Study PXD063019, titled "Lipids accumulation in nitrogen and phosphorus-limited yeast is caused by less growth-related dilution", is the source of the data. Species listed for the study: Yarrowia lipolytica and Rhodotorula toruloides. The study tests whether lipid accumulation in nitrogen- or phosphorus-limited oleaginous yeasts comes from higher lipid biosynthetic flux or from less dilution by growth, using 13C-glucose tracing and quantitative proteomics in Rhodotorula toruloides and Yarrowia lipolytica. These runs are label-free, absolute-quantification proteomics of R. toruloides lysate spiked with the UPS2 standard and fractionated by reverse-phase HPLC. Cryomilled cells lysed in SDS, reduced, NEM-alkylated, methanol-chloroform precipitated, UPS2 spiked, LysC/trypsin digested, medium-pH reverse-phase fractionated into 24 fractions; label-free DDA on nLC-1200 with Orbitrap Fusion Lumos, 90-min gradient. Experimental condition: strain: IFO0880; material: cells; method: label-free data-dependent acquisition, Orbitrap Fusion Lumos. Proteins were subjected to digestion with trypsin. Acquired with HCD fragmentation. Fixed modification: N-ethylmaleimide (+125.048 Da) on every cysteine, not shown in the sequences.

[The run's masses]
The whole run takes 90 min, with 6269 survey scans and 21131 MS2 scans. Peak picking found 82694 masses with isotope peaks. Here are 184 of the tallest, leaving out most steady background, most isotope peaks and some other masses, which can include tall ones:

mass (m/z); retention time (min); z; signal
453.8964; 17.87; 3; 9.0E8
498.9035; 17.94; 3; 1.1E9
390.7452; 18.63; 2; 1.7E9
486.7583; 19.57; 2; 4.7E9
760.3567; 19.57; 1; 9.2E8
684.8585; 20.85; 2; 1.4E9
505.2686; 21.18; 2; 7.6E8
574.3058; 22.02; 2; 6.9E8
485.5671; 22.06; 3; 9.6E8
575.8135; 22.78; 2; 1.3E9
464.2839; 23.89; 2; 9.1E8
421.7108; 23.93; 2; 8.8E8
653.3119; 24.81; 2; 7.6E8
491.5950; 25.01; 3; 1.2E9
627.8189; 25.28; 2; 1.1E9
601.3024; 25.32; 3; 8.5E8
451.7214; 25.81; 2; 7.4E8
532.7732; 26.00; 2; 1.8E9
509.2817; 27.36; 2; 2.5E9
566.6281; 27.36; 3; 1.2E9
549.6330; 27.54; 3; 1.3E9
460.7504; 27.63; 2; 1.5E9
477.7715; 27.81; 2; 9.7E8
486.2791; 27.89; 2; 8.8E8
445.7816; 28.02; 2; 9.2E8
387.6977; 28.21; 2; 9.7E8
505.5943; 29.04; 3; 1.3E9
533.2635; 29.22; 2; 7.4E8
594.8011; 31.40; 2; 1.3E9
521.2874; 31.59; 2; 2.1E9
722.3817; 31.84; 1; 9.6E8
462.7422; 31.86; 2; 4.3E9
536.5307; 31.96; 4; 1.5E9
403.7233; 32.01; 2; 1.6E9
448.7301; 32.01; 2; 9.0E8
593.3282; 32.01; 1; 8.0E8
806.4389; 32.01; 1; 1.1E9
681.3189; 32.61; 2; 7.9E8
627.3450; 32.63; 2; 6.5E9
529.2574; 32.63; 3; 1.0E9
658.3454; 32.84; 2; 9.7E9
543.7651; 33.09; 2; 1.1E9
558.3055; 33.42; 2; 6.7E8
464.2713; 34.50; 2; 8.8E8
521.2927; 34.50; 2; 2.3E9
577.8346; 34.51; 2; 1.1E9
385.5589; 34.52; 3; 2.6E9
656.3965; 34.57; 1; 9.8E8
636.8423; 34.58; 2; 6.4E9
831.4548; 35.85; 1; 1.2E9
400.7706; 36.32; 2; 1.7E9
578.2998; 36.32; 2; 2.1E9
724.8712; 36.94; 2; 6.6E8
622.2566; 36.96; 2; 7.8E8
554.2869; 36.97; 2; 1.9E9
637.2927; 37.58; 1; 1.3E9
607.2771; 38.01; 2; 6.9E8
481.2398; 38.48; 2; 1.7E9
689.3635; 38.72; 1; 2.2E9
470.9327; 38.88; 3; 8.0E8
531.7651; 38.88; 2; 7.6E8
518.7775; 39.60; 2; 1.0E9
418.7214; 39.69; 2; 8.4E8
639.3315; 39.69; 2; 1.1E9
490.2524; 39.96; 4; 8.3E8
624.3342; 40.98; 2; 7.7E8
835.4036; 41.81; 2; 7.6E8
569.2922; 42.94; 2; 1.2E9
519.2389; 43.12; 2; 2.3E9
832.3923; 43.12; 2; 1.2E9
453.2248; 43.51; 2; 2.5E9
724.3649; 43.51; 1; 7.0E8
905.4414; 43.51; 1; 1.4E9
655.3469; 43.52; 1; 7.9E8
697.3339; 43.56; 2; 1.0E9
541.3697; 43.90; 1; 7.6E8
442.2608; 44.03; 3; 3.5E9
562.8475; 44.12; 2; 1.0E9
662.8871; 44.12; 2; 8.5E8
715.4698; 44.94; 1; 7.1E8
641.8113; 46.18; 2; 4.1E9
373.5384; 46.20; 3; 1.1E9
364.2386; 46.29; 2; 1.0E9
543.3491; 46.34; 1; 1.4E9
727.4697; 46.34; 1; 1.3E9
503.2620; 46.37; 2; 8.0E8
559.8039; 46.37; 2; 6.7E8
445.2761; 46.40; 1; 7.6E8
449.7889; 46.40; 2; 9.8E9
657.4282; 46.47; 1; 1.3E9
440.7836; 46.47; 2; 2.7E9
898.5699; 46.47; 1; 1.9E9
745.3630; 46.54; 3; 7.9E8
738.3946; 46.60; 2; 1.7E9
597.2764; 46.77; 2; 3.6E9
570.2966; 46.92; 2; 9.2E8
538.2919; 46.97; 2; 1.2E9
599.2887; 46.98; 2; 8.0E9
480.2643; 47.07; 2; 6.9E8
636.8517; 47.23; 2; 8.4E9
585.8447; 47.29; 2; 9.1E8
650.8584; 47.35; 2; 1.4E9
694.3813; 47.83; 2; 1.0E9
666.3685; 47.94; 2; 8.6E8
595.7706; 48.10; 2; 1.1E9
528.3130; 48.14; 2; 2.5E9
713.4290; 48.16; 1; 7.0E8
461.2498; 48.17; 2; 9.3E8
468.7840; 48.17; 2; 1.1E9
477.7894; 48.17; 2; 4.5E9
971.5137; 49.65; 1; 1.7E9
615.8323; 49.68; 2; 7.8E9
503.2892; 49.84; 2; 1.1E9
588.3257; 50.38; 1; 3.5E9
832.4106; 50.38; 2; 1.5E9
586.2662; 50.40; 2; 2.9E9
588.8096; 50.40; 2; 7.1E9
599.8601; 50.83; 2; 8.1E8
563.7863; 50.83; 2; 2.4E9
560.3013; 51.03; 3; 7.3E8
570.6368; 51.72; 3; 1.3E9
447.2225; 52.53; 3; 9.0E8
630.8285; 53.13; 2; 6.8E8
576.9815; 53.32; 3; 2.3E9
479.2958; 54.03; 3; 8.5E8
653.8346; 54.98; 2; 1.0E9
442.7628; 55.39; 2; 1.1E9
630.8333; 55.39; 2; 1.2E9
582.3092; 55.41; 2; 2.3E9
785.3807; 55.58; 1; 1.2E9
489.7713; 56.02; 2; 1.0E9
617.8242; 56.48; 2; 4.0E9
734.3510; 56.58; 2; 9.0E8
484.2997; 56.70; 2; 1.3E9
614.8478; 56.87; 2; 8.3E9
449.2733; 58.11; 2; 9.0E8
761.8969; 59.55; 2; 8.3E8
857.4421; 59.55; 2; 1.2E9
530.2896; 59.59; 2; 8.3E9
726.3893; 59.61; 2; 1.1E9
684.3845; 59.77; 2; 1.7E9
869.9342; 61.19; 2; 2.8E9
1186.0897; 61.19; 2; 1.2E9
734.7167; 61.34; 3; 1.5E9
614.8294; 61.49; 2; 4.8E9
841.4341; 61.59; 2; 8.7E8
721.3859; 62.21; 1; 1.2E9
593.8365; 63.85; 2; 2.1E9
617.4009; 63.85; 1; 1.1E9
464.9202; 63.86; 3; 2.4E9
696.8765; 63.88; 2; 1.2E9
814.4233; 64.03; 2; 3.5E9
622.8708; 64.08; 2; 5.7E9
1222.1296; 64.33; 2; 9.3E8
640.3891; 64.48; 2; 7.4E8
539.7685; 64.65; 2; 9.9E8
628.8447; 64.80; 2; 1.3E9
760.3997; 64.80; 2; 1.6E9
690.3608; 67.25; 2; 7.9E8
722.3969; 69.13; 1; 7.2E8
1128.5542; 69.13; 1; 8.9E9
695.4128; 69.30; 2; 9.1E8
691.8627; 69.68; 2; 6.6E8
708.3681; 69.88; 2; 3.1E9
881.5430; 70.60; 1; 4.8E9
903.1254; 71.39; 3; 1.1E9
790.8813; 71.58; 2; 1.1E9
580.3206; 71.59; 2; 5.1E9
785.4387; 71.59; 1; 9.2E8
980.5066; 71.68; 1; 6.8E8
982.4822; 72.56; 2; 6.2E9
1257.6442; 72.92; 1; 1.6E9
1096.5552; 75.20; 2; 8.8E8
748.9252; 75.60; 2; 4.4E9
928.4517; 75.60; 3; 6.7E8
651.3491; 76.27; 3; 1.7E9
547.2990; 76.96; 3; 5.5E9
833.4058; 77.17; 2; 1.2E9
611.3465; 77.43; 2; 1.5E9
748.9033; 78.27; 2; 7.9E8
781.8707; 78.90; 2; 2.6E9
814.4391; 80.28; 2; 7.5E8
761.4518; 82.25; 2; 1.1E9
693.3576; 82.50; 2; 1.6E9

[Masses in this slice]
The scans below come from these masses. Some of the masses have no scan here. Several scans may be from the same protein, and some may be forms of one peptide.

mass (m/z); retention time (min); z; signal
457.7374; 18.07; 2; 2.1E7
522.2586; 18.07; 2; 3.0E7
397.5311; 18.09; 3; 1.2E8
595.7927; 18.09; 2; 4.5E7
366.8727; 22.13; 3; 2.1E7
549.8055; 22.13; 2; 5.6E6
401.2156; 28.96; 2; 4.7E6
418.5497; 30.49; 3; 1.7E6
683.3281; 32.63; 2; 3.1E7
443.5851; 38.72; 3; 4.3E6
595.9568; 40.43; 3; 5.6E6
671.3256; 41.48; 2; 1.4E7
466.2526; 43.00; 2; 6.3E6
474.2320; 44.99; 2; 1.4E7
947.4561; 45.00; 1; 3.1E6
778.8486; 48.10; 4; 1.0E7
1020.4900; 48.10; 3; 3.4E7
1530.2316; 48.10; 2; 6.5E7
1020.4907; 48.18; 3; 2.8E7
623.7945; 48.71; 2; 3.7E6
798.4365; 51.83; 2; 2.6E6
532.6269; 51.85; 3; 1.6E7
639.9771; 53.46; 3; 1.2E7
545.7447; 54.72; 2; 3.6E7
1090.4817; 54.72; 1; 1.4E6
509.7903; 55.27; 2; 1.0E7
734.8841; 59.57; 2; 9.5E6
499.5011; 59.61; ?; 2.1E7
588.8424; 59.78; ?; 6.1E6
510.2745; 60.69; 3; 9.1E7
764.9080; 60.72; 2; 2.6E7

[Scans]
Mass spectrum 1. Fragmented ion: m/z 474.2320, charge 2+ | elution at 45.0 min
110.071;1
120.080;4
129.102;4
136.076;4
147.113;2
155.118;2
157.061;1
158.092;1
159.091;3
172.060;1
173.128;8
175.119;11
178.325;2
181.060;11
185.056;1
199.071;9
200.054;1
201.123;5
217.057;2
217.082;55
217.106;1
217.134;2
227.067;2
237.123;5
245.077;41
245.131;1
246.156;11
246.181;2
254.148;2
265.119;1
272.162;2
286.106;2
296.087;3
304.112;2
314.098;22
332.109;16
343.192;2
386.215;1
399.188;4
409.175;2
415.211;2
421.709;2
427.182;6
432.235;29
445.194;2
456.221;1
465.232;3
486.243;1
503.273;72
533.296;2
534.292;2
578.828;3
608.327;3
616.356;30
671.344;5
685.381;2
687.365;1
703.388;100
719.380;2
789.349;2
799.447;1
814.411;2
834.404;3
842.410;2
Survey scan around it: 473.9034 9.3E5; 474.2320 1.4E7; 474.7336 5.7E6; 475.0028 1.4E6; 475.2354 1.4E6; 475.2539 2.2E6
Matches:
  DESLAWAR, 99%
Fragment annotation: 703.388 = y6 | 503.273 = y4 | 217.082 = a2 | 245.077 = b2 | 616.356 = y5 | 432.235 = y3 | 314.098 = b3-H2O | 332.109 = b3 | 175.119 = y1 | 246.156 = y2 | 173.128 = internal-SL-CO | 427.182 = b4-H2O | 201.123 = internal-SL | 159.091 = imm W | 465.232 = parent-H2O(2+) | 254.148 = internal-SLA-H2O | 685.381 = y6-H2O | 415.211 = y3-NH3 | 227.067 = b2-H2O | 343.192 = y6-H2O(2+) | 304.112 = a3 | 272.162 = internal-SLA | 445.194 = b4 | 158.092 = y1-NH3 | 486.243 = y4-NH3

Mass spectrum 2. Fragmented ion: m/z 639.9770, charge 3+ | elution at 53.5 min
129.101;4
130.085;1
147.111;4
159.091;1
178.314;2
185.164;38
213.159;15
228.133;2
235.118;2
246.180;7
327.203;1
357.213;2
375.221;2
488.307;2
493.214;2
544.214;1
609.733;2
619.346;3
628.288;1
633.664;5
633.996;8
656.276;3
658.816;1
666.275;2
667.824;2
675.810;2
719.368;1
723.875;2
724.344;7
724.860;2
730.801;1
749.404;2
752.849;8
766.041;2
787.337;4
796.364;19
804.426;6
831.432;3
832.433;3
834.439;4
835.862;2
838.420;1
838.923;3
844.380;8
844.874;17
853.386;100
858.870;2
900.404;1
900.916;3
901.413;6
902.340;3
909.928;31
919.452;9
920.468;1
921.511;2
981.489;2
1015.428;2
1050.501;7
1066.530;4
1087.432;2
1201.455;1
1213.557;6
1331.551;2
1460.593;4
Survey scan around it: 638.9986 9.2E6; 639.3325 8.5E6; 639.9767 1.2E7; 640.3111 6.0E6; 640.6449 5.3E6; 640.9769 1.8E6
Matches:
  VLNSGPHYMDGQMLEVK, 99%
Fragment annotation: 853.386 = y15(2+) | 185.164 = a2 | 909.928 = y16(2+) | 796.364 = y14(2+) | 844.874 = y15-NH3(2+) | 213.159 = b2 | 919.452 = y8 | 752.849 = y13(2+) | 844.380 = y15-H2O(2+) | 246.180 = y2 | 1050.501 = y9 | 724.344 = y12(2+) | 901.413 = y16-NH3(2+) | 804.426 = y7 | 1213.557 = y10 | 147.111 = y1 | 129.101 = y1-H2O | 619.346 = y5 | 900.916 = y16-H2O(2+) | 488.307 = y4 | 675.810 = y11(2+) | 357.213 = y3-H2O | 228.133 = internal-LN | 375.221 = y3 | 235.118 = internal-PH | 327.203 = b3 | 130.085 = y1-NH3

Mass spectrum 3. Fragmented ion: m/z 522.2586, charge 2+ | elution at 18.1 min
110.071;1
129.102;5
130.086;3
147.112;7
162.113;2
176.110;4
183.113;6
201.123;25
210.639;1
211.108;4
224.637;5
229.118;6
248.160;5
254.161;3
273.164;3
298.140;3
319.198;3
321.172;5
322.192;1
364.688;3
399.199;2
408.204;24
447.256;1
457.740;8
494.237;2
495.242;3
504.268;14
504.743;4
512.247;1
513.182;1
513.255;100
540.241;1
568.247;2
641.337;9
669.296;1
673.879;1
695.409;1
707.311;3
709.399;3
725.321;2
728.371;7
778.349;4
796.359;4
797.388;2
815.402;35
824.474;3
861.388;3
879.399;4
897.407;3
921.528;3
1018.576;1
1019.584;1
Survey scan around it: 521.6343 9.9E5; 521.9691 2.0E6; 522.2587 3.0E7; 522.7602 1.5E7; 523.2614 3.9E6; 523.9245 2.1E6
Matches:
  EVSSHGQATK, 99%
Fragment annotation: 513.255 = parent-H2O(2+) | 815.402 = y8 | 201.123 = a2 | 408.204 = y8(2+) | 641.337 = y6 | 457.740 = y9(2+) | 147.112 = y1 | 728.371 = y7 | 229.118 = b2 | 321.172 = y6(2+) | 129.102 = y1-H2O | 248.160 = y2 | 879.399 = b9-H2O | 778.349 = b8-H2O | 211.108 = b2-H2O | 796.359 = b8 | 319.198 = y3 | 707.311 = b7-H2O | 897.407 = b9 | 130.086 = y1-NH3 | 364.688 = y7(2+) | 298.140 = b3-H2O | 725.321 = b7 | 797.388 = y8-H2O | 399.199 = y8-H2O(2+) | 447.256 = y4 | 110.071 = imm H | 540.241 = b5 | 512.247 = a5

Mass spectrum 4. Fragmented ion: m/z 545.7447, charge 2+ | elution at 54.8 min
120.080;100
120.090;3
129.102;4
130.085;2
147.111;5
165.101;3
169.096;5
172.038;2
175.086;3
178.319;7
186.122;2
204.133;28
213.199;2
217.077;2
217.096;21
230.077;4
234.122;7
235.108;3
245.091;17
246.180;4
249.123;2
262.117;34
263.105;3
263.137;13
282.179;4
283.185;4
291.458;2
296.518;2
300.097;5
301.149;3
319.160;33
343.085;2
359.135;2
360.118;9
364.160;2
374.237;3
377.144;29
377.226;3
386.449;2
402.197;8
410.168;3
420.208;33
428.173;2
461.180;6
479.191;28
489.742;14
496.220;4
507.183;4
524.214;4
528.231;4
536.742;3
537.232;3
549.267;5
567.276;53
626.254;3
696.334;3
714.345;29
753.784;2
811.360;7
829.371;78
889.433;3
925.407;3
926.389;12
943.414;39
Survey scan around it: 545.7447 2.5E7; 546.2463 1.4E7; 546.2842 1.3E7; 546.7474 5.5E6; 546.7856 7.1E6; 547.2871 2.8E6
Matches:
  FNDFFTN(deam)GK, 99%
Fragment annotation: 120.080 = imm F | 829.371 = y7 | 567.276 = y5 | 943.414 = y8 | 262.117 = b2 | 319.160 = y3 | 420.208 = y4 | 714.345 = y6 | 377.144 = b3 | 204.133 = y2 | 245.091 = b2-NH3 | 926.389 = y8-NH3 | 360.118 = b3-NH3 | 402.197 = y4-H2O | 234.122 = a2 | 811.360 = y7-H2O | 147.111 = y1 | 549.267 = y5-H2O | 507.183 = b4-NH3 | 496.220 = a4 | 129.102 = y1-H2O | 524.214 = b4 | 230.077 = internal-ND | 925.407 = y8-H2O | 301.149 = y3-H2O | 537.232 = parent-NH3(2+) | 536.742 = parent-H2O(2+) | 410.168 = internal-DFF | 696.334 = y6-H2O | 359.135 = b3-H2O | 186.122 = y2-H2O | 130.085 = y1-NH3 | 249.123 = internal-FT

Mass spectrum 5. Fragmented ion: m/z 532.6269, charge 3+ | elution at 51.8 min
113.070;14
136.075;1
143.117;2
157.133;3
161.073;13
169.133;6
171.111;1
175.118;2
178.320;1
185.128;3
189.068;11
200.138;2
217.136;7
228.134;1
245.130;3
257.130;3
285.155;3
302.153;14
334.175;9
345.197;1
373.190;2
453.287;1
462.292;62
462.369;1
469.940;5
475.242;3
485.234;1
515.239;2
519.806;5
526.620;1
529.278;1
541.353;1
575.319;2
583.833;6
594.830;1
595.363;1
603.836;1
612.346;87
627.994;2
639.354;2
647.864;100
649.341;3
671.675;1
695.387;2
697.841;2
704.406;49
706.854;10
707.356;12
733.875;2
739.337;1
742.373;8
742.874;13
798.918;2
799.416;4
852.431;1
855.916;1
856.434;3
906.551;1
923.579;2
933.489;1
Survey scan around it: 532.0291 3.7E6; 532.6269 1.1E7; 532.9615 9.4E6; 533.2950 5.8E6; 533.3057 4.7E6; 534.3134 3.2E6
Matches:
  GMLAGQDPTIAPLRR, 99%
Fragment annotation: 647.864 = y12(2+) | 612.346 = y11(2+) | 462.292 = y8(2+) | 704.406 = y13(2+) | 302.153 = b3 | 161.073 = a2 | 189.068 = b2 | 217.136 = internal-ML-CO | 583.833 = y10(2+) | 519.806 = y9(2+) | 469.940 = y13(3+) | 157.133 = internal-LA-CO | 185.128 = internal-LA | 245.130 = internal-ML | 175.118 = y1 | 373.190 = b4 | 923.579 = y8 | 639.354 = y12-NH3(2+) | 575.319 = y10-NH3(2+) | 603.836 = y11-NH3(2+) | 906.551 = y8-NH3 | 526.620 = parent-H2O(3+) | 453.287 = y8-H2O(2+) | 595.363 = y5-NH3 | 345.197 = a4 | 541.353 = y4

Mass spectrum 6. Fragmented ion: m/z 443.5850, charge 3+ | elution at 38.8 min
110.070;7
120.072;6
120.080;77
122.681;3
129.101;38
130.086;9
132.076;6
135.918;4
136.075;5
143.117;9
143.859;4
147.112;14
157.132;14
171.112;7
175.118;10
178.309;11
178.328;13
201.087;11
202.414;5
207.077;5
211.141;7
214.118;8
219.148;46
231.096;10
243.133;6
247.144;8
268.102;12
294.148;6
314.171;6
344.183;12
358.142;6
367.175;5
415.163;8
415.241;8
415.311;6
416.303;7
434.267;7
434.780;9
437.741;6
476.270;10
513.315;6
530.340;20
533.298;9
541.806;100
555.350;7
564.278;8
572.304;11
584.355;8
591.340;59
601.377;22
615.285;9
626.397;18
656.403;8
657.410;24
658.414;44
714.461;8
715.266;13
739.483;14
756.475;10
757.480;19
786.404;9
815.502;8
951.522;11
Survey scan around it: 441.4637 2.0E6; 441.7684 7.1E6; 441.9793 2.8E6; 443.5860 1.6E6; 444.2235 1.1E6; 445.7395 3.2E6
Matches:
  FVNH(ox)TLANLRK, 75%
Fragment annotation: 541.806 = y9(2+) | 120.080 = imm F | 591.340 = y10(2+) | 219.148 = a2 | 129.101 = y1-H2O | 601.377 = y5 | 530.340 = y4 | 147.112 = y1 | 268.102 = internal-NH(ox) | 476.270 = y8-NH3(2+) | 615.285 = b5 | 130.086 = y1-NH3 | 533.298 = y9-NH3(2+) | 584.355 = y5-NH3 | 214.118 = internal-VN | 247.144 = b2 | 714.461 = y6 | 815.502 = y7 | 110.070 = imm H | 513.315 = y4-NH3 | 367.175 = internal-VNH(ox)

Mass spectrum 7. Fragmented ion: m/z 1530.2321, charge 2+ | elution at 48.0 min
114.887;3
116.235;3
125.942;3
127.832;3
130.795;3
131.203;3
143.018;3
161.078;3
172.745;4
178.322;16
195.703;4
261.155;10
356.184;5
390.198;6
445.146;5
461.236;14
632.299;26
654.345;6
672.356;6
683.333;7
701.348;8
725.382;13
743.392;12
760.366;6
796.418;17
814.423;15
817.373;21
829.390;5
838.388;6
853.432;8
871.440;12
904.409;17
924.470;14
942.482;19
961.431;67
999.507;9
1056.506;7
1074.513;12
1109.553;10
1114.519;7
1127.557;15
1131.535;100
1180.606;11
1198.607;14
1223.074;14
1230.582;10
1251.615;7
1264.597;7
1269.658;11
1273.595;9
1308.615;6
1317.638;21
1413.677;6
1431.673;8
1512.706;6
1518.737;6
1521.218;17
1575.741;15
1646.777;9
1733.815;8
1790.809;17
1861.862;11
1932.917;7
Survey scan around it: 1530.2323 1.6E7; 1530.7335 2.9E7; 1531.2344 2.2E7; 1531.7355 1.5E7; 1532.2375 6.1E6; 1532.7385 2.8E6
Matches:
  LLDTATGAAGAGGAAAGSAGSNSVGLGSGQGNAENK, 99%
Fragment annotation: 1131.535 = y12 | 961.431 = y10 | 632.299 = y6 | 1317.638 = y14 | 817.373 = y8 | 942.482 = b11 | 1790.809 = y20 | 904.409 = y9 | 1521.218 = parent-H2O(2+) | 796.418 = b9-H2O | 1575.741 = y17 | 1127.557 = b14 | 814.423 = b9 | 1198.607 = b15 | 924.470 = b11-H2O | 1223.074 = y30(2+) | 461.236 = y4 | 725.382 = b8-H2O | 871.440 = b10 | 1074.513 = y11 | 743.392 = b8 | 1180.606 = b15-H2O | 1269.658 = b16 | 1861.862 = y21 | 1109.553 = b14-H2O | 261.155 = y2 | 999.507 = b12 | 1273.595 = y31(2+) | 1646.777 = y18 | 1733.815 = y19 | 1431.673 = y15 | 853.432 = b10-H2O | 1251.615 = b16-H2O | 1056.506 = y11-H2O | 1114.519 = y12-NH3 | 1932.917 = y22 | 1264.597 = y31-H2O(2+) | 1413.677 = b18 | 390.198 = y3 | 760.366 = y7 | 672.356 = b7 | 1518.737 = y16 | 654.345 = b7-H2O

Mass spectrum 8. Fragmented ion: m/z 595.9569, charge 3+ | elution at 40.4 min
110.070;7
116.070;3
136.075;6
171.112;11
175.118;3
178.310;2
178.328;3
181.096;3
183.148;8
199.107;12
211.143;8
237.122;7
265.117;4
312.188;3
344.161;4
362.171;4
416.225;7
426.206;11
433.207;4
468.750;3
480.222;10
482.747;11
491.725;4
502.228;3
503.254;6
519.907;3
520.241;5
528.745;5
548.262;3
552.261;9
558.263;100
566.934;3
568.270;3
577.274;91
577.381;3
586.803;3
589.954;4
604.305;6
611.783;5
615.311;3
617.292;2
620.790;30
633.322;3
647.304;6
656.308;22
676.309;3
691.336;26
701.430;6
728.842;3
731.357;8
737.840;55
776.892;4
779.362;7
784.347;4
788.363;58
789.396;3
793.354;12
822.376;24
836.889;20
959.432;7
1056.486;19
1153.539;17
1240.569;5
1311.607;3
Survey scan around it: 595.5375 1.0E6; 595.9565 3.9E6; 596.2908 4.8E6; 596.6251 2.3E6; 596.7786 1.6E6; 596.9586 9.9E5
Matches:
  IPTYASPPHMSTSPSGR, 99%
Fragment annotation: 558.263 = y16(3+) | 577.274 = y11(2+) | 788.363 = y15(2+) | 737.840 = y14(2+) | 620.790 = y12(2+) | 691.336 = y7 | 822.376 = y8 | 656.308 = y13(2+) | 836.889 = y16(2+) | 1056.486 = y10 | 1153.539 = y11 | 199.107 = internal-PT | 171.112 = internal-PT-CO | 482.747 = b9(2+) | 480.222 = y9(2+) | 183.148 = a2 | 211.143 = b2 | 110.070 = imm H | 959.432 = y9 | 416.225 = y4 | 237.122 = internal-TY-CO | 779.362 = y15-H2O(2+) | 604.305 = y6 | 136.075 = imm Y | 647.304 = y13-H2O(2+) | 503.254 = y5 | 1240.569 = y12 | 528.745 = y10(2+) | 611.783 = y12-H2O(2+) | 520.241 = internal-PTYAS | 362.171 = internal-PTY | 589.954 = parent-H2O(3+) | 433.207 = internal-PTYA | 265.117 = internal-TY | 344.161 = internal-PTY-H2O | 312.188 = b3 | 633.322 = b6 | 181.096 = internal-PT-H2O | 615.311 = b6-H2O | 175.118 = y1 | 568.270 = y11-H2O(2+) | 1311.607 = y13 | 548.262 = b10(2+) | 617.292 = internal-PTYASP

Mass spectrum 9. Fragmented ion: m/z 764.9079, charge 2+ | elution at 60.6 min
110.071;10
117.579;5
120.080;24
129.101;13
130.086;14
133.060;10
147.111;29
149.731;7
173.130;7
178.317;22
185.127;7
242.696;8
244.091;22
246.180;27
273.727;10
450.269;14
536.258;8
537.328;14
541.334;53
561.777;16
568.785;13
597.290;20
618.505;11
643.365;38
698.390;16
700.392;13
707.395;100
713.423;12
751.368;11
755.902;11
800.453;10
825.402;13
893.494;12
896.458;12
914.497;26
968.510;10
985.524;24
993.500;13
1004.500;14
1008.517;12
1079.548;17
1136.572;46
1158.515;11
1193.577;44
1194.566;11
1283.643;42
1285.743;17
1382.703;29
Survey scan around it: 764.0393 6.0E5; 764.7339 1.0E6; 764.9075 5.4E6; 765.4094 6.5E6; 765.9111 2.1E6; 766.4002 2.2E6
Matches:
  DQPDRLPSVAGFVK, 99%
Fragment annotation: 707.395 = y7 | 1136.572 = b11 | 1283.643 = b12 | 643.365 = y12(2+) | 1382.703 = b13 | 147.111 = y1 | 246.180 = y2 | 120.080 = imm F | 244.091 = b2 | 1079.548 = b10 | 1285.743 = y12 | 698.390 = y13-H2O(2+) | 537.328 = y10(2+) | 130.086 = y1-NH3 | 450.269 = y4 | 129.101 = y1-H2O | 568.785 = b11(2+) | 1008.517 = b9 | 755.902 = parent-H2O(2+)

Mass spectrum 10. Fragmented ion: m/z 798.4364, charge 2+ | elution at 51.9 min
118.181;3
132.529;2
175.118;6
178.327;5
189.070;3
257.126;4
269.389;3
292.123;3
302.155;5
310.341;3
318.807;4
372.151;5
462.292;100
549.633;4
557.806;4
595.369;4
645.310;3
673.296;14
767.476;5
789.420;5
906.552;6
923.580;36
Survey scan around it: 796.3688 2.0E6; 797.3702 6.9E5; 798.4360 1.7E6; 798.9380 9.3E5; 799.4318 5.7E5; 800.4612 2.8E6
The same neutral mass as scan 5, in a different charge state and at about the same time. The peaks in common include scan 5's b2, b3, y1, y8 and y8(2+).
Matches:
  GMLAGQDPTIAPLRR, 90%
Fragment annotation: 462.292 = y8(2+) | 923.580 = y8 | 673.296 = b7 | 175.118 = y1 | 906.552 = y8-NH3 | 372.151 = internal-AGQD | 302.155 = b3 | 595.369 = y5-NH3 | 257.126 = internal-AGQ | 189.070 = b2

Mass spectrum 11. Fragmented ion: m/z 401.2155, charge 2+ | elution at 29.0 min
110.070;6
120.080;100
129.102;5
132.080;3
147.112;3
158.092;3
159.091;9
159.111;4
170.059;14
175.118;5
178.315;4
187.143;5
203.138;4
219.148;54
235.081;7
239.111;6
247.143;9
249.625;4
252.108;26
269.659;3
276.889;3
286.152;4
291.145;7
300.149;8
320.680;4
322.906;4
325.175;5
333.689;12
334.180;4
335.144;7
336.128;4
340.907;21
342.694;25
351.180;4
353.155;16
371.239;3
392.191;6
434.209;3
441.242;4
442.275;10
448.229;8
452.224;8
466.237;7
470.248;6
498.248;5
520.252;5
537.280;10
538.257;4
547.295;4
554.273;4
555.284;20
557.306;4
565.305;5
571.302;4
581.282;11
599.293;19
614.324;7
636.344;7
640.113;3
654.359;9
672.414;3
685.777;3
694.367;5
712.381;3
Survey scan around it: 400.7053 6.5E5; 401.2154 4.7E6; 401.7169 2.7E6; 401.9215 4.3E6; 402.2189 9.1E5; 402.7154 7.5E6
Matches:
  FVNHTLA, 99%
Fragment annotation: 120.080 = imm F | 219.148 = a2 | 252.108 = internal-NH | 555.284 = y5 | 599.293 = b5 | 353.155 = internal-NHT | 581.282 = b5-H2O | 537.280 = y5-H2O | 654.359 = y6 | 247.143 = b2 | 300.149 = b5(2+) | 452.224 = internal-VNHT | 636.344 = y6-H2O | 466.237 = internal-NHTL | 335.144 = internal-NHT-H2O | 291.145 = b5-H2O(2+) | 110.070 = imm H | 470.248 = a4 | 239.111 = internal-HT | 498.248 = b4 | 694.367 = b6-H2O | 441.242 = y4 | 249.625 = b4(2+) | 538.257 = y5-NH3 | 203.138 = y2 | 712.381 = b6

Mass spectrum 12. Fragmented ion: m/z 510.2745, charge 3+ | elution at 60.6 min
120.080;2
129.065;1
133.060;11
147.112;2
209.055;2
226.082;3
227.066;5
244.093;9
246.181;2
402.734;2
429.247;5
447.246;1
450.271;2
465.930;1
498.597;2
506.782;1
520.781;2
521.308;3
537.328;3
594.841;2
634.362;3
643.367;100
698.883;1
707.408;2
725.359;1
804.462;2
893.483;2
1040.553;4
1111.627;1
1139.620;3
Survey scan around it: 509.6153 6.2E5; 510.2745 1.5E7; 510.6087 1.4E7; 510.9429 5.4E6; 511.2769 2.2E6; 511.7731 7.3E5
The same neutral mass as scan 9, in a different charge state and at about the same time. Shared peaks include that scan's b2, y1, y2, y4, y7, y10(2+) and y12(2+).
Matches:
  DQPDRLPSVAGFVK, 99%
Fragment annotation: 643.367 = y12(2+) | 244.093 = b2 | 227.066 = b2-NH3 | 429.247 = y12(3+) | 537.328 = y10(2+) | 521.308 = y5 | 226.082 = b2-H2O | 634.362 = y12-H2O(2+) | 804.462 = y8 | 147.112 = y1 | 594.841 = y11(2+) | 707.408 = y7 | 402.734 = y8(2+) | 120.080 = imm F | 246.181 = y2 | 450.271 = y4 | 698.883 = y13-NH3(2+) | 129.065 = internal-AG | 725.359 = b6

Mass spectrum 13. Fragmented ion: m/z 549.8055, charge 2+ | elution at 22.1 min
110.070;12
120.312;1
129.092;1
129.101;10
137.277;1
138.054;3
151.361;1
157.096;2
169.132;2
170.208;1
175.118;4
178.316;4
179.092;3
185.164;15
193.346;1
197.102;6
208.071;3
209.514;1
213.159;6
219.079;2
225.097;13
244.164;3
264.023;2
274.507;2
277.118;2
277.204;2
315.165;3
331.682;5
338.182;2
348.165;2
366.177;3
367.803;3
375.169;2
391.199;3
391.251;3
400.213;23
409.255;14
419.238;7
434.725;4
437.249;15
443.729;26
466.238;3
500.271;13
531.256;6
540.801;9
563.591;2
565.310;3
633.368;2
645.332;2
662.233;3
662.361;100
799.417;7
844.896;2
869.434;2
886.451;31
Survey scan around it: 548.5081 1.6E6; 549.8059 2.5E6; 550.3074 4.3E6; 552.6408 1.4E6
Matches:
  VLSHPVYQR, 99%
Fragment annotation: 662.361 = y5 | 886.451 = y7 | 443.729 = y7(2+) | 400.213 = y6(2+) | 185.164 = a2 | 437.249 = b4 | 409.255 = a4 | 225.097 = internal-SH | 500.271 = y8(2+) | 110.070 = imm H | 540.801 = parent-H2O(2+) | 799.417 = y6 | 419.238 = b4-H2O | 197.102 = internal-SH-CO | 213.159 = b2 | 331.682 = y5(2+) | 175.118 = y1 | 434.725 = y7-H2O(2+) | 466.238 = y3 | 391.199 = internal-VYQ | 565.310 = y4 | 338.182 = internal-LSH | 633.368 = b6 | 645.332 = y5-NH3

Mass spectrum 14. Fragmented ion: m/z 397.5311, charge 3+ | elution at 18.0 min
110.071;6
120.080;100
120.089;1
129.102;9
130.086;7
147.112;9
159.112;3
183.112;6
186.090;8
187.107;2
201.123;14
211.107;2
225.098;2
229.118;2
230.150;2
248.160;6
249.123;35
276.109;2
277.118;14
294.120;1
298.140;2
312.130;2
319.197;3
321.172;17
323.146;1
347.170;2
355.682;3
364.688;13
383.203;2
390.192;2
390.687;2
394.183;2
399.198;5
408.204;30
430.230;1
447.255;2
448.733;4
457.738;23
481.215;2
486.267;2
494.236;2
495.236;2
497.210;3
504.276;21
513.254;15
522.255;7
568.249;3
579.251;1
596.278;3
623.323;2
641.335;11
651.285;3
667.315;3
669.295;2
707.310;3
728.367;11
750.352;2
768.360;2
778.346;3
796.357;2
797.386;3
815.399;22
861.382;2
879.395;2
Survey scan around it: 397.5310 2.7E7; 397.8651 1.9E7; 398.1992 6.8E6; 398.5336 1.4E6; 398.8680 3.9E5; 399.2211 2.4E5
Compared with scan 3, this peptide measures about 147.07 Da heavier. The two peak together, so the shorter may have broken off the longer in the ion source. The peaks in common include that scan's y4, y6, y6(2+), y7, y7(2+), y8, y8(2+) and y9(2+).
Matches:
  FEVSSHGQATK, 99%
Fragment annotation: 120.080 = imm F | 249.123 = a2 | 408.204 = y8(2+) | 457.738 = y9(2+) | 815.399 = y8 | 504.276 = y5 | 321.172 = y6(2+) | 513.254 = y10-H2O(2+) | 201.123 = internal-EV-CO | 277.118 = b2 | 364.688 = y7(2+) | 728.367 = y7 | 641.335 = y6 | 129.102 = y1-H2O | 147.112 = y1 | 522.255 = y10(2+) | 130.086 = y1-NH3 | 110.071 = imm H | 248.160 = y2 | 399.198 = y8-H2O(2+) | 448.733 = y9-H2O(2+) | 319.197 = y3 | 159.112 = internal-VS-CO | 355.682 = y7-H2O(2+) | 797.386 = y8-H2O | 225.098 = internal-SH | 187.107 = internal-VS | 669.295 = b6-H2O | 211.107 = internal-EV-H2O | 229.118 = internal-EV | 312.130 = internal-SSH | 447.255 = y4 | 486.267 = y5-H2O | 623.323 = y6-H2O | 230.150 = y2-H2O | 394.183 = internal-HGQA | 294.120 = internal-SSH-H2O | 430.230 = y4-NH3 | 323.146 = internal-HGQ

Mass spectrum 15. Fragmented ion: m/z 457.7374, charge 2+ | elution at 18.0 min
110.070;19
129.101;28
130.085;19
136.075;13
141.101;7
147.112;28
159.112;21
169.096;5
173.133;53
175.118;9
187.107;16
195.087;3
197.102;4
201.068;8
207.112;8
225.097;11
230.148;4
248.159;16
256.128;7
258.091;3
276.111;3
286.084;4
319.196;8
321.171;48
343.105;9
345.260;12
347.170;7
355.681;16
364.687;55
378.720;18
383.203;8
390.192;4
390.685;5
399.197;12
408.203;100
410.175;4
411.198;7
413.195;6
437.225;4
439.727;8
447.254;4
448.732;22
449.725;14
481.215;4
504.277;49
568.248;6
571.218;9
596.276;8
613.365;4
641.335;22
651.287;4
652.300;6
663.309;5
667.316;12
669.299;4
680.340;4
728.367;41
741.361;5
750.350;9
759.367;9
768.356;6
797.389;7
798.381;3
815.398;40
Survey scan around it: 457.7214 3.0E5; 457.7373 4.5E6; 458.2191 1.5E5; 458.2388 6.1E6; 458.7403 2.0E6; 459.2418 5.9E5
Compared with scan 3, the neutral mass is about 129.04 Da lighter. The two peak together, so the shorter may have broken off the longer in the ion source. Recurring here: scan 3's y3, y4, y6, y6(2+), y7, y7(2+), y8 and y8(2+). Shifted by that mass: that scan's b5 to 411.198 (b4 here), b7 to 596.276 (b6 here), b8 to 667.316 (b7 here), b9 to 768.356 (b8 here).
Matches:
  VSSHGQATK, 99%
Fragment annotation: 408.203 = y8(2+) | 364.687 = y7(2+) | 504.277 = y5 | 321.171 = y6(2+) | 728.367 = y7 | 815.398 = y8 | 147.112 = y1 | 129.101 = y1-H2O | 641.335 = y6 | 448.732 = parent-H2O(2+) | 159.112 = a2 | 110.070 = imm H | 130.085 = y1-NH3 | 355.681 = y7-H2O(2+) | 187.107 = b2 | 248.159 = y2 | 399.197 = y8-H2O(2+) | 667.316 = b7 | 225.097 = internal-SH | 750.350 = b8-H2O | 596.276 = b6 | 383.203 = a4 | 319.196 = y3 | 256.128 = b3-H2O | 797.389 = y8-H2O | 411.198 = b4 | 768.356 = b8 | 169.096 = b2-H2O | 230.148 = y2-H2O | 197.102 = internal-SH-CO | 447.254 = y4 | 410.175 = internal-SHGQ | 195.087 = internal-HG

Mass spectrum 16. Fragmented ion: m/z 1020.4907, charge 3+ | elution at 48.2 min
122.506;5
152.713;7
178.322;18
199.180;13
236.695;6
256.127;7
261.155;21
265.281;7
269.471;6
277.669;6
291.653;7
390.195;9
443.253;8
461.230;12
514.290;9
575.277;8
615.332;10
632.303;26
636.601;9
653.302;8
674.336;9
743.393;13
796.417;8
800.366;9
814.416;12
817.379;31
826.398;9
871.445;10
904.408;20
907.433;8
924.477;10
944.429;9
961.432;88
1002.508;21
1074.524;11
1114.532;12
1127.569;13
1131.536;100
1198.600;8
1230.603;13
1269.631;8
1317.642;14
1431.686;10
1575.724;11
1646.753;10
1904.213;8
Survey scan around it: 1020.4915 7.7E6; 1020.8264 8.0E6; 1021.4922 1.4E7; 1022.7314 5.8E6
The same neutral mass as scan 7, in a different charge state and at about the same time. The peaks in common include scan 7's y9, y10, y11, y12, y14, y15, y17 and y18.
Matches:
  LLDTATGAAGAGGAAAGSAGSNSVGLGSGQGNAENK, 99%
Fragment annotation: 1131.536 = y12 | 961.432 = y10 | 817.379 = y8 | 632.303 = y6 | 261.155 = y2 | 904.408 = y9 | 1317.642 = y14 | 1230.603 = y13 | 1127.569 = b14 | 199.180 = a2 | 743.393 = b8 | 1114.532 = y12-NH3 | 461.230 = y4 | 814.416 = b9 | 1074.524 = y11 | 1575.724 = y17 | 615.332 = b6 | 1431.686 = y15 | 871.445 = b10 | 924.477 = b11-H2O | 1646.753 = y18 | 514.290 = b5 | 800.366 = y8-NH3 | 390.195 = y3 | 575.277 = y5 | 796.417 = b9-H2O | 443.253 = b4 | 1269.631 = b16 | 1198.600 = b15

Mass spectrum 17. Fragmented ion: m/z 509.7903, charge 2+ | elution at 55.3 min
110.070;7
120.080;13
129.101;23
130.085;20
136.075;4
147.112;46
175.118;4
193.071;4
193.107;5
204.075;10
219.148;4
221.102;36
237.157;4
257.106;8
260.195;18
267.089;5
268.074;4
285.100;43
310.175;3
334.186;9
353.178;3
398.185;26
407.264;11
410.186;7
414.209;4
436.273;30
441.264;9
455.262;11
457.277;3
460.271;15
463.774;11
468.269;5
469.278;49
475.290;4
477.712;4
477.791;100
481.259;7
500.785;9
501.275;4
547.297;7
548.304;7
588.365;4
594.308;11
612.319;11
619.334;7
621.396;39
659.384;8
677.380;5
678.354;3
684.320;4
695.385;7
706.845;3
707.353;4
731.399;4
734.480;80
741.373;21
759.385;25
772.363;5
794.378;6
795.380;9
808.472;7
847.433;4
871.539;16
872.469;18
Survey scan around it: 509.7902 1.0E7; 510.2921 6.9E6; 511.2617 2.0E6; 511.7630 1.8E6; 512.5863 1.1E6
Matches:
  M(ox)HLLTFLK, 99%
Fragment annotation: 477.791 = parent-CH4SO(2+) | 734.480 = y6 | 147.112 = y1 | 285.100 = b2 | 621.396 = y5 | 221.102 = b2-CH4SO | 436.273 = y7(2+) | 398.185 = b3 | 759.385 = b6 | 129.101 = y1-H2O | 741.373 = b6-H2O | 130.085 = y1-NH3 | 260.195 = y2 | 872.469 = b7 | 871.539 = y7 | 120.080 = imm F | 612.319 = b5 | 407.264 = y3 | 594.308 = b5-H2O | 334.186 = b3-CH4SO | 500.785 = parent-H2O(2+) | 257.106 = a2 | 695.385 = b6-CH4SO | 808.472 = b7-CH4SO | 110.070 = imm H | 267.089 = b2-H2O | 501.275 = parent-NH3(2+) | 475.290 = internal-LLTF

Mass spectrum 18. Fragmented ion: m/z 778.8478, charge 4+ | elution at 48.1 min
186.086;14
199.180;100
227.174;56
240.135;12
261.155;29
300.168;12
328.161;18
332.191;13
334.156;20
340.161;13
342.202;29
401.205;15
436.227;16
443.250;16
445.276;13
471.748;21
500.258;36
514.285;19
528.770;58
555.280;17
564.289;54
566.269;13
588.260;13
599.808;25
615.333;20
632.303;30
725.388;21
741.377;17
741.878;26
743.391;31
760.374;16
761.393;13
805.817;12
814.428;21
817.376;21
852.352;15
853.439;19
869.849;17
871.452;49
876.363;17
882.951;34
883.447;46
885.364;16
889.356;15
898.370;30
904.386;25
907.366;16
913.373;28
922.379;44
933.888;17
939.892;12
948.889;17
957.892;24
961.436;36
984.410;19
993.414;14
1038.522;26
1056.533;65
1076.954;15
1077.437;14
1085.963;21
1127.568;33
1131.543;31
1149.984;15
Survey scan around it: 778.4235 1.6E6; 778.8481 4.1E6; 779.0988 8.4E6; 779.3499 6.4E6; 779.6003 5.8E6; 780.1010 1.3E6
Matches: unidentified

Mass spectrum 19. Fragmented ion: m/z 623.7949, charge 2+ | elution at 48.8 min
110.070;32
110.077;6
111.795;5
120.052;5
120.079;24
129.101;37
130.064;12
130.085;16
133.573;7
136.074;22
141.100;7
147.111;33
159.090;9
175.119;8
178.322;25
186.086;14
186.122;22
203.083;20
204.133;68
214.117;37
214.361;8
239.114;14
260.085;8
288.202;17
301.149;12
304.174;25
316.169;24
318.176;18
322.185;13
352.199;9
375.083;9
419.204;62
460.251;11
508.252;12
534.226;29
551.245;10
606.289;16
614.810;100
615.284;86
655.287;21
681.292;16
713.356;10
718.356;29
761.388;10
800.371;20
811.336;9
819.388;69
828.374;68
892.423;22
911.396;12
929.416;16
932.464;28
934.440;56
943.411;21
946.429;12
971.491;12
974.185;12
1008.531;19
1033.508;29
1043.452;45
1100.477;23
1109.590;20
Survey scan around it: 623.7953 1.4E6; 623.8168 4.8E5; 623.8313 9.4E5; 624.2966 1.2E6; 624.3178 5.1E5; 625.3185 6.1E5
Compared with scan 4, the neutral mass is about 156.10 Da heavier. Recurring here: that scan's y1, y2 and y8.
Matches:
  RFN(deam)DFFTNGK, 98%
Fragment annotation: 615.284 = parent-NH3(2+) | 204.133 = y2 | 828.374 = b6 | 419.204 = b3 | 1043.452 = b8 | 129.101 = y1-H2O | 147.111 = y1 | 534.226 = b4 | 304.174 = b2 | 120.079 = imm F | 1100.477 = b9 | 186.122 = y2-H2O | 943.411 = y8 | 800.371 = a6 | 318.176 = y3 | 681.292 = b5 | 130.085 = y1-NH3 | 929.416 = b7 | 301.149 = y3-NH3 | 911.396 = b7-H2O | 713.356 = y6 | 811.336 = b6-NH3

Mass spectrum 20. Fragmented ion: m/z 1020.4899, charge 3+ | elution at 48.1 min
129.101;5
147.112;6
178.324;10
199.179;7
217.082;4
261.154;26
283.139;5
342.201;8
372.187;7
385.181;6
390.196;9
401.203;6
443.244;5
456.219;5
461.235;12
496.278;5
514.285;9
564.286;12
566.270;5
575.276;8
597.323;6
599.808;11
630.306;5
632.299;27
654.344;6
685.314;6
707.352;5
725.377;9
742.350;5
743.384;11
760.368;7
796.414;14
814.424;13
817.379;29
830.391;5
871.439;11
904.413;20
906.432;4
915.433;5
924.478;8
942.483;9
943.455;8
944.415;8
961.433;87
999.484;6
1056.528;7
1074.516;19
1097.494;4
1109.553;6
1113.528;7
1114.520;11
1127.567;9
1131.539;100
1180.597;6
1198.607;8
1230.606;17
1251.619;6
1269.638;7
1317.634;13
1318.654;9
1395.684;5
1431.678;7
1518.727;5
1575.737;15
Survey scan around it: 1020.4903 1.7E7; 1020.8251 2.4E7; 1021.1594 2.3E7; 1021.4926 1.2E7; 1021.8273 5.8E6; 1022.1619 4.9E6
The same neutral mass as scan 7, at another charge and at about the same time. The peaks in common include that scan's y9, y10, y11, y12, y14, y15, y16 and y17.
Matches:
  LLDTATGAAGAGGAAAGSAGSNSVGLGSGQGNAENK, 99%
Fragment annotation: 1131.539 = y12 | 961.433 = y10 | 817.379 = y8 | 632.299 = y6 | 261.154 = y2 | 904.413 = y9 | 1074.516 = y11 | 1230.606 = y13 | 1575.737 = y17 | 796.414 = b9-H2O | 1317.634 = y14 | 814.424 = b9 | 461.235 = y4 | 1114.520 = y12-NH3 | 743.384 = b8 | 871.439 = b10 | 1127.567 = b14 | 390.196 = y3 | 725.377 = b8-H2O | 942.483 = b11 | 514.285 = b5 | 1198.607 = b15 | 342.201 = b3 | 924.478 = b11-H2O | 575.276 = y5 | 944.415 = y10-NH3 | 1431.678 = y15 | 1269.638 = b16 | 199.179 = a2 | 1113.528 = y12-H2O | 760.368 = y7 | 1056.528 = b13 | 372.187 = y3-H2O | 401.203 = internal-LDTA | 1251.619 = b16-H2O | 1109.553 = b14-H2O | 597.323 = b6-H2O | 1180.597 = b15-H2O | 147.112 = y1 | 654.344 = b7-H2O | 443.244 = b4 | 742.350 = y7-H2O | 566.270 = y12(2+) | 129.101 = y1-H2O | 496.278 = b5-H2O | 1518.727 = y16 | 1395.684 = b18-H2O | 217.082 = internal-DT

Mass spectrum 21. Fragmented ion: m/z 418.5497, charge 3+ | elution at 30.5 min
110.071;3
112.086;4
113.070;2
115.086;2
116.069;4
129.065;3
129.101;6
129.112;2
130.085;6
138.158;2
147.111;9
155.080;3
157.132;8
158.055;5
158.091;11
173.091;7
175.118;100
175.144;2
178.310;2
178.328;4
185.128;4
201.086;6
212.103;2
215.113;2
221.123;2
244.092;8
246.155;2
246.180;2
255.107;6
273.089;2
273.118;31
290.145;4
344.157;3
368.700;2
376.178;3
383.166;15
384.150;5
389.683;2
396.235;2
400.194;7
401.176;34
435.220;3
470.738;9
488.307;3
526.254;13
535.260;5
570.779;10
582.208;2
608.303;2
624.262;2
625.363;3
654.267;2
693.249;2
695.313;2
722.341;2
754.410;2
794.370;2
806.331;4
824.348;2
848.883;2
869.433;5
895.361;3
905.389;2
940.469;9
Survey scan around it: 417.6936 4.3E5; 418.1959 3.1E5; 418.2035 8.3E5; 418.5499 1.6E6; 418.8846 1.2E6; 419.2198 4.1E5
Matches:
  LAEADEHELVK, 99%
Fragment annotation: 526.254 = y9-H2O(2+) | 570.779 = y10(2+) | 940.469 = y8 | 470.738 = y8(2+) | 147.111 = y1 | 157.132 = a2 | 130.085 = y1-NH3 | 129.101 = y1-H2O | 869.433 = y7 | 535.260 = y9(2+) | 185.128 = b2 | 625.363 = y5 | 110.071 = imm H | 488.307 = y4 | 435.220 = y7(2+) | 246.180 = y2 | 754.410 = y6 | 368.700 = y6-H2O(2+)

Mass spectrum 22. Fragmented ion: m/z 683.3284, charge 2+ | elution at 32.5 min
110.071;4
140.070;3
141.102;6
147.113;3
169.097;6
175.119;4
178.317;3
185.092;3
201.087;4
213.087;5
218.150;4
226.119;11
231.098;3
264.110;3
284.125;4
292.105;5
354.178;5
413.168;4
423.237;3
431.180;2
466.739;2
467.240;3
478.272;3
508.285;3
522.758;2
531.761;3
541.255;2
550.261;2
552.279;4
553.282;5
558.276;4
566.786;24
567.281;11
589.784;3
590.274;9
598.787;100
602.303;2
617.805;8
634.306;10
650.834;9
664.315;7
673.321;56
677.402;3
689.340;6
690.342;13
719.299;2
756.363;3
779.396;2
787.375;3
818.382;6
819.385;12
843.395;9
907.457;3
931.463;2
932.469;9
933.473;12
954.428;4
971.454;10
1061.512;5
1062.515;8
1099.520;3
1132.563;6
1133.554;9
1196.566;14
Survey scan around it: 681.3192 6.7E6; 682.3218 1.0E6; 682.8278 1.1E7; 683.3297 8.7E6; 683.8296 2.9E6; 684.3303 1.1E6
Matches:
  PAPQQSYDM(ox)LAK isolated at M+1, 99%
Fragment annotation: 598.787 = y10(2+) | 566.786 = y10-CH4SO(2+) | 1196.566 = y10 | 971.454 = y8 | 634.306 = y11(2+) | 650.834 = parent-CH4SO(2+) | 843.395 = y7 | 590.274 = y10-NH3(2+) | 169.097 = b2 | 1132.563 = y10-CH4SO | 141.102 = a2 | 354.178 = internal-PQQ | 954.428 = y8-NH3 | 218.150 = y2 | 147.113 = y1 | 1099.520 = y9 | 907.457 = y8-CH4SO | 478.272 = y4 | 589.784 = y10-H2O(2+) | 756.363 = y6 | 779.396 = y7-CH4SO | 541.255 = y9-H2O(2+) | 550.261 = y9(2+) | 602.303 = y11-CH4SO(2+) | 719.299 = internal-PQQSYD

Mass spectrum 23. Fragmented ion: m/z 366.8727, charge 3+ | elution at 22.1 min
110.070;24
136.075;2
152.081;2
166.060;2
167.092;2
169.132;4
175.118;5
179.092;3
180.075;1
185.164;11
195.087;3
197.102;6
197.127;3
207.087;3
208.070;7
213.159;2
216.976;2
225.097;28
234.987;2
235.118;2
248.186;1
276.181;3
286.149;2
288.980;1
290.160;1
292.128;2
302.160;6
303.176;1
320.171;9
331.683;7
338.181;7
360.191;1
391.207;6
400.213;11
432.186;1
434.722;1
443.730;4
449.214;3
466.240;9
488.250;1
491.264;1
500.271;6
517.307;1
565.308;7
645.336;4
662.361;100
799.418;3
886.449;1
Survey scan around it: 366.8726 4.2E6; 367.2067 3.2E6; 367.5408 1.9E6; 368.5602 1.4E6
Same neutral mass as scan 13, in a different charge state and at about the same time. Shared peaks include scan 13's y4, y5, y5(2+), y6, y6(2+), y7, y7(2+) and y8(2+).
Matches:
  VLSHPVYQR, 99%
Fragment annotation: 662.361 = y5 | 225.097 = internal-SH | 110.070 = imm H | 400.213 = y6(2+) | 185.164 = a2 | 466.240 = y3 | 320.171 = internal-LSH-H2O | 338.181 = internal-LSH | 565.308 = y4 | 331.683 = y5(2+) | 197.102 = internal-SH-CO | 500.271 = y8(2+) | 175.118 = y1 | 169.132 = internal-PV-CO | 645.336 = y5-NH3 | 443.730 = y7(2+) | 207.087 = internal-SH-H2O | 449.214 = y3-NH3 | 197.127 = internal-PV | 799.418 = y6 | 286.149 = y2-NH3 | 136.075 = imm Y | 292.128 = internal-YQ | 235.118 = internal-HP | 213.159 = b2 | 303.176 = y2 | 360.191 = internal-PVY | 886.449 = y7 | 434.722 = y7-H2O(2+) | 488.250 = internal-PVYQ | 491.264 = y8-H2O(2+)

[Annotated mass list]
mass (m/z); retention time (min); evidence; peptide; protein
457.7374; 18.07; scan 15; VSSHGQATK; Fatty acid synthase subunit alpha (A0A0K3C4G6)
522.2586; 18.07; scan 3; EVSSHGQATK; Fatty acid synthase subunit alpha (A0A0K3C4G6)
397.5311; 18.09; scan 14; FEVSSHGQATK; Fatty acid synthase subunit alpha (A0A0K3C4G6)
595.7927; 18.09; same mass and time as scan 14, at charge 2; FEVSSHGQATK; Fatty acid synthase subunit alpha (A0A0K3C4G6)
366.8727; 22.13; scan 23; VLSHPVYQR; Alternative oxidase (A0A061B4L4)
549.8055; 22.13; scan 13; VLSHPVYQR; Alternative oxidase (A0A061B4L4)
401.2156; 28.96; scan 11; FVNHTLA; Alternative oxidase (A0A061B4L4)
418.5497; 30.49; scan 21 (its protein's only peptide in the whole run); LAEADEHELVK; BY PROTMAP: gi|342319034|gb|EGU10986.1| Vacuolar protein sorting-associated protein 45 [Rhodotorula glutinis ATCC 204091] (A0A0K3CPN8) (rests on one peptide)
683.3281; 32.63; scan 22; PAPQQSYDM(ox)LAK isolated at M+1; RHTO0S10e06964g1_1 (A0A061BBH9)
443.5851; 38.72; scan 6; FVNH(ox)TLANLRK (uncertain); Alternative oxidase (A0A061B4L4), if the peptide is right
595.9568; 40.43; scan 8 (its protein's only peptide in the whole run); IPTYASPPHMSTSPSGR; BY PROTMAP: gi|647399997|emb|CDR45054.1| RHTO0S10e04566g1_1 [Rhodosporidium toruloides] (A0A0K3CFZ4) (rests on one peptide)
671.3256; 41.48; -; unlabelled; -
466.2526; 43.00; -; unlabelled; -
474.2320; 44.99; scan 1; DESLAWAR; Alternative oxidase (A0A061B4L4)
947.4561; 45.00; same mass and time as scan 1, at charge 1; DESLAWAR; Alternative oxidase (A0A061B4L4)
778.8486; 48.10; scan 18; unlabelled; -
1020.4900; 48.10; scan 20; LLDTATGAAGAGGAAAGSAGSNSVGLGSGQGNAENK; RHTO0S10e06964g1_1 (A0A061BBH9)
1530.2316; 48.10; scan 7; LLDTATGAAGAGGAAAGSAGSNSVGLGSGQGNAENK; RHTO0S10e06964g1_1 (A0A061BBH9)
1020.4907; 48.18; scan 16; LLDTATGAAGAGGAAAGSAGSNSVGLGSGQGNAENK; RHTO0S10e06964g1_1 (A0A061BBH9)
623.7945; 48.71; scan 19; RFN(deam)DFFTNGK; Fatty acid synthase subunit alpha (A0A0K3C4G6)
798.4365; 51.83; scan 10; GMLAGQDPTIAPLRR; Fatty acid synthase subunit alpha (A0A0K3C4G6)
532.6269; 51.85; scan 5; GMLAGQDPTIAPLRR; Fatty acid synthase subunit alpha (A0A0K3C4G6)
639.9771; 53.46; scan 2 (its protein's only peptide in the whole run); VLNSGPHYMDGQMLEVK; a variant or close relative of RHTO0S17e00364g1_1 (A0A061BK35) (rests on one peptide)
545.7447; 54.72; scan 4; FNDFFTN(deam)GK; Fatty acid synthase subunit alpha (A0A0K3C4G6)
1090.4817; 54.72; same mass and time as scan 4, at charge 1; FNDFFTN(deam)GK; Fatty acid synthase subunit alpha (A0A0K3C4G6)
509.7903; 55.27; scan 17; M(ox)HLLTFLK; Alternative oxidase (A0A061B4L4)
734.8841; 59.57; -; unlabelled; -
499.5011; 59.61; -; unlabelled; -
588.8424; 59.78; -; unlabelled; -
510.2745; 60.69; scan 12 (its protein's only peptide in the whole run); DQPDRLPSVAGFVK; Putative 50s ribosomal protein l19 (A0A0K3CG46) (rests on one peptide)
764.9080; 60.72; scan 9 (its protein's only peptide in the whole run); DQPDRLPSVAGFVK; Putative 50s ribosomal protein l19 (A0A0K3CG46) (rests on one peptide)

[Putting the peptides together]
- Scans 1, 11, 13, 17 and 23: 4 peptides of Alternative oxidase (RHTO0S_09e04192g, A0A061B4L4). These scans cover residues 92-100, 224-231, 335-341 and 370-377 of its 396 residues. Scan 6 may belong here too.
- Scans 3, 4, 5, 10, 14, 15 and 19: 6 peptides of Fatty acid synthase subunit alpha (FGENESH: predicted gene_1.360, A0A0K3C4G6). These scans cover residues 2521-2531, 2560-2574 and 2737-2746 of its 2928 residues.
- Scans 7, 16, 20 and 22: 2 peptides of RHTO0S10e06964g1_1 (FGENESH: predicted gene_6.115, A0A061BBH9). These scans cover residues 2-13 and 176-211 of its 215 residues.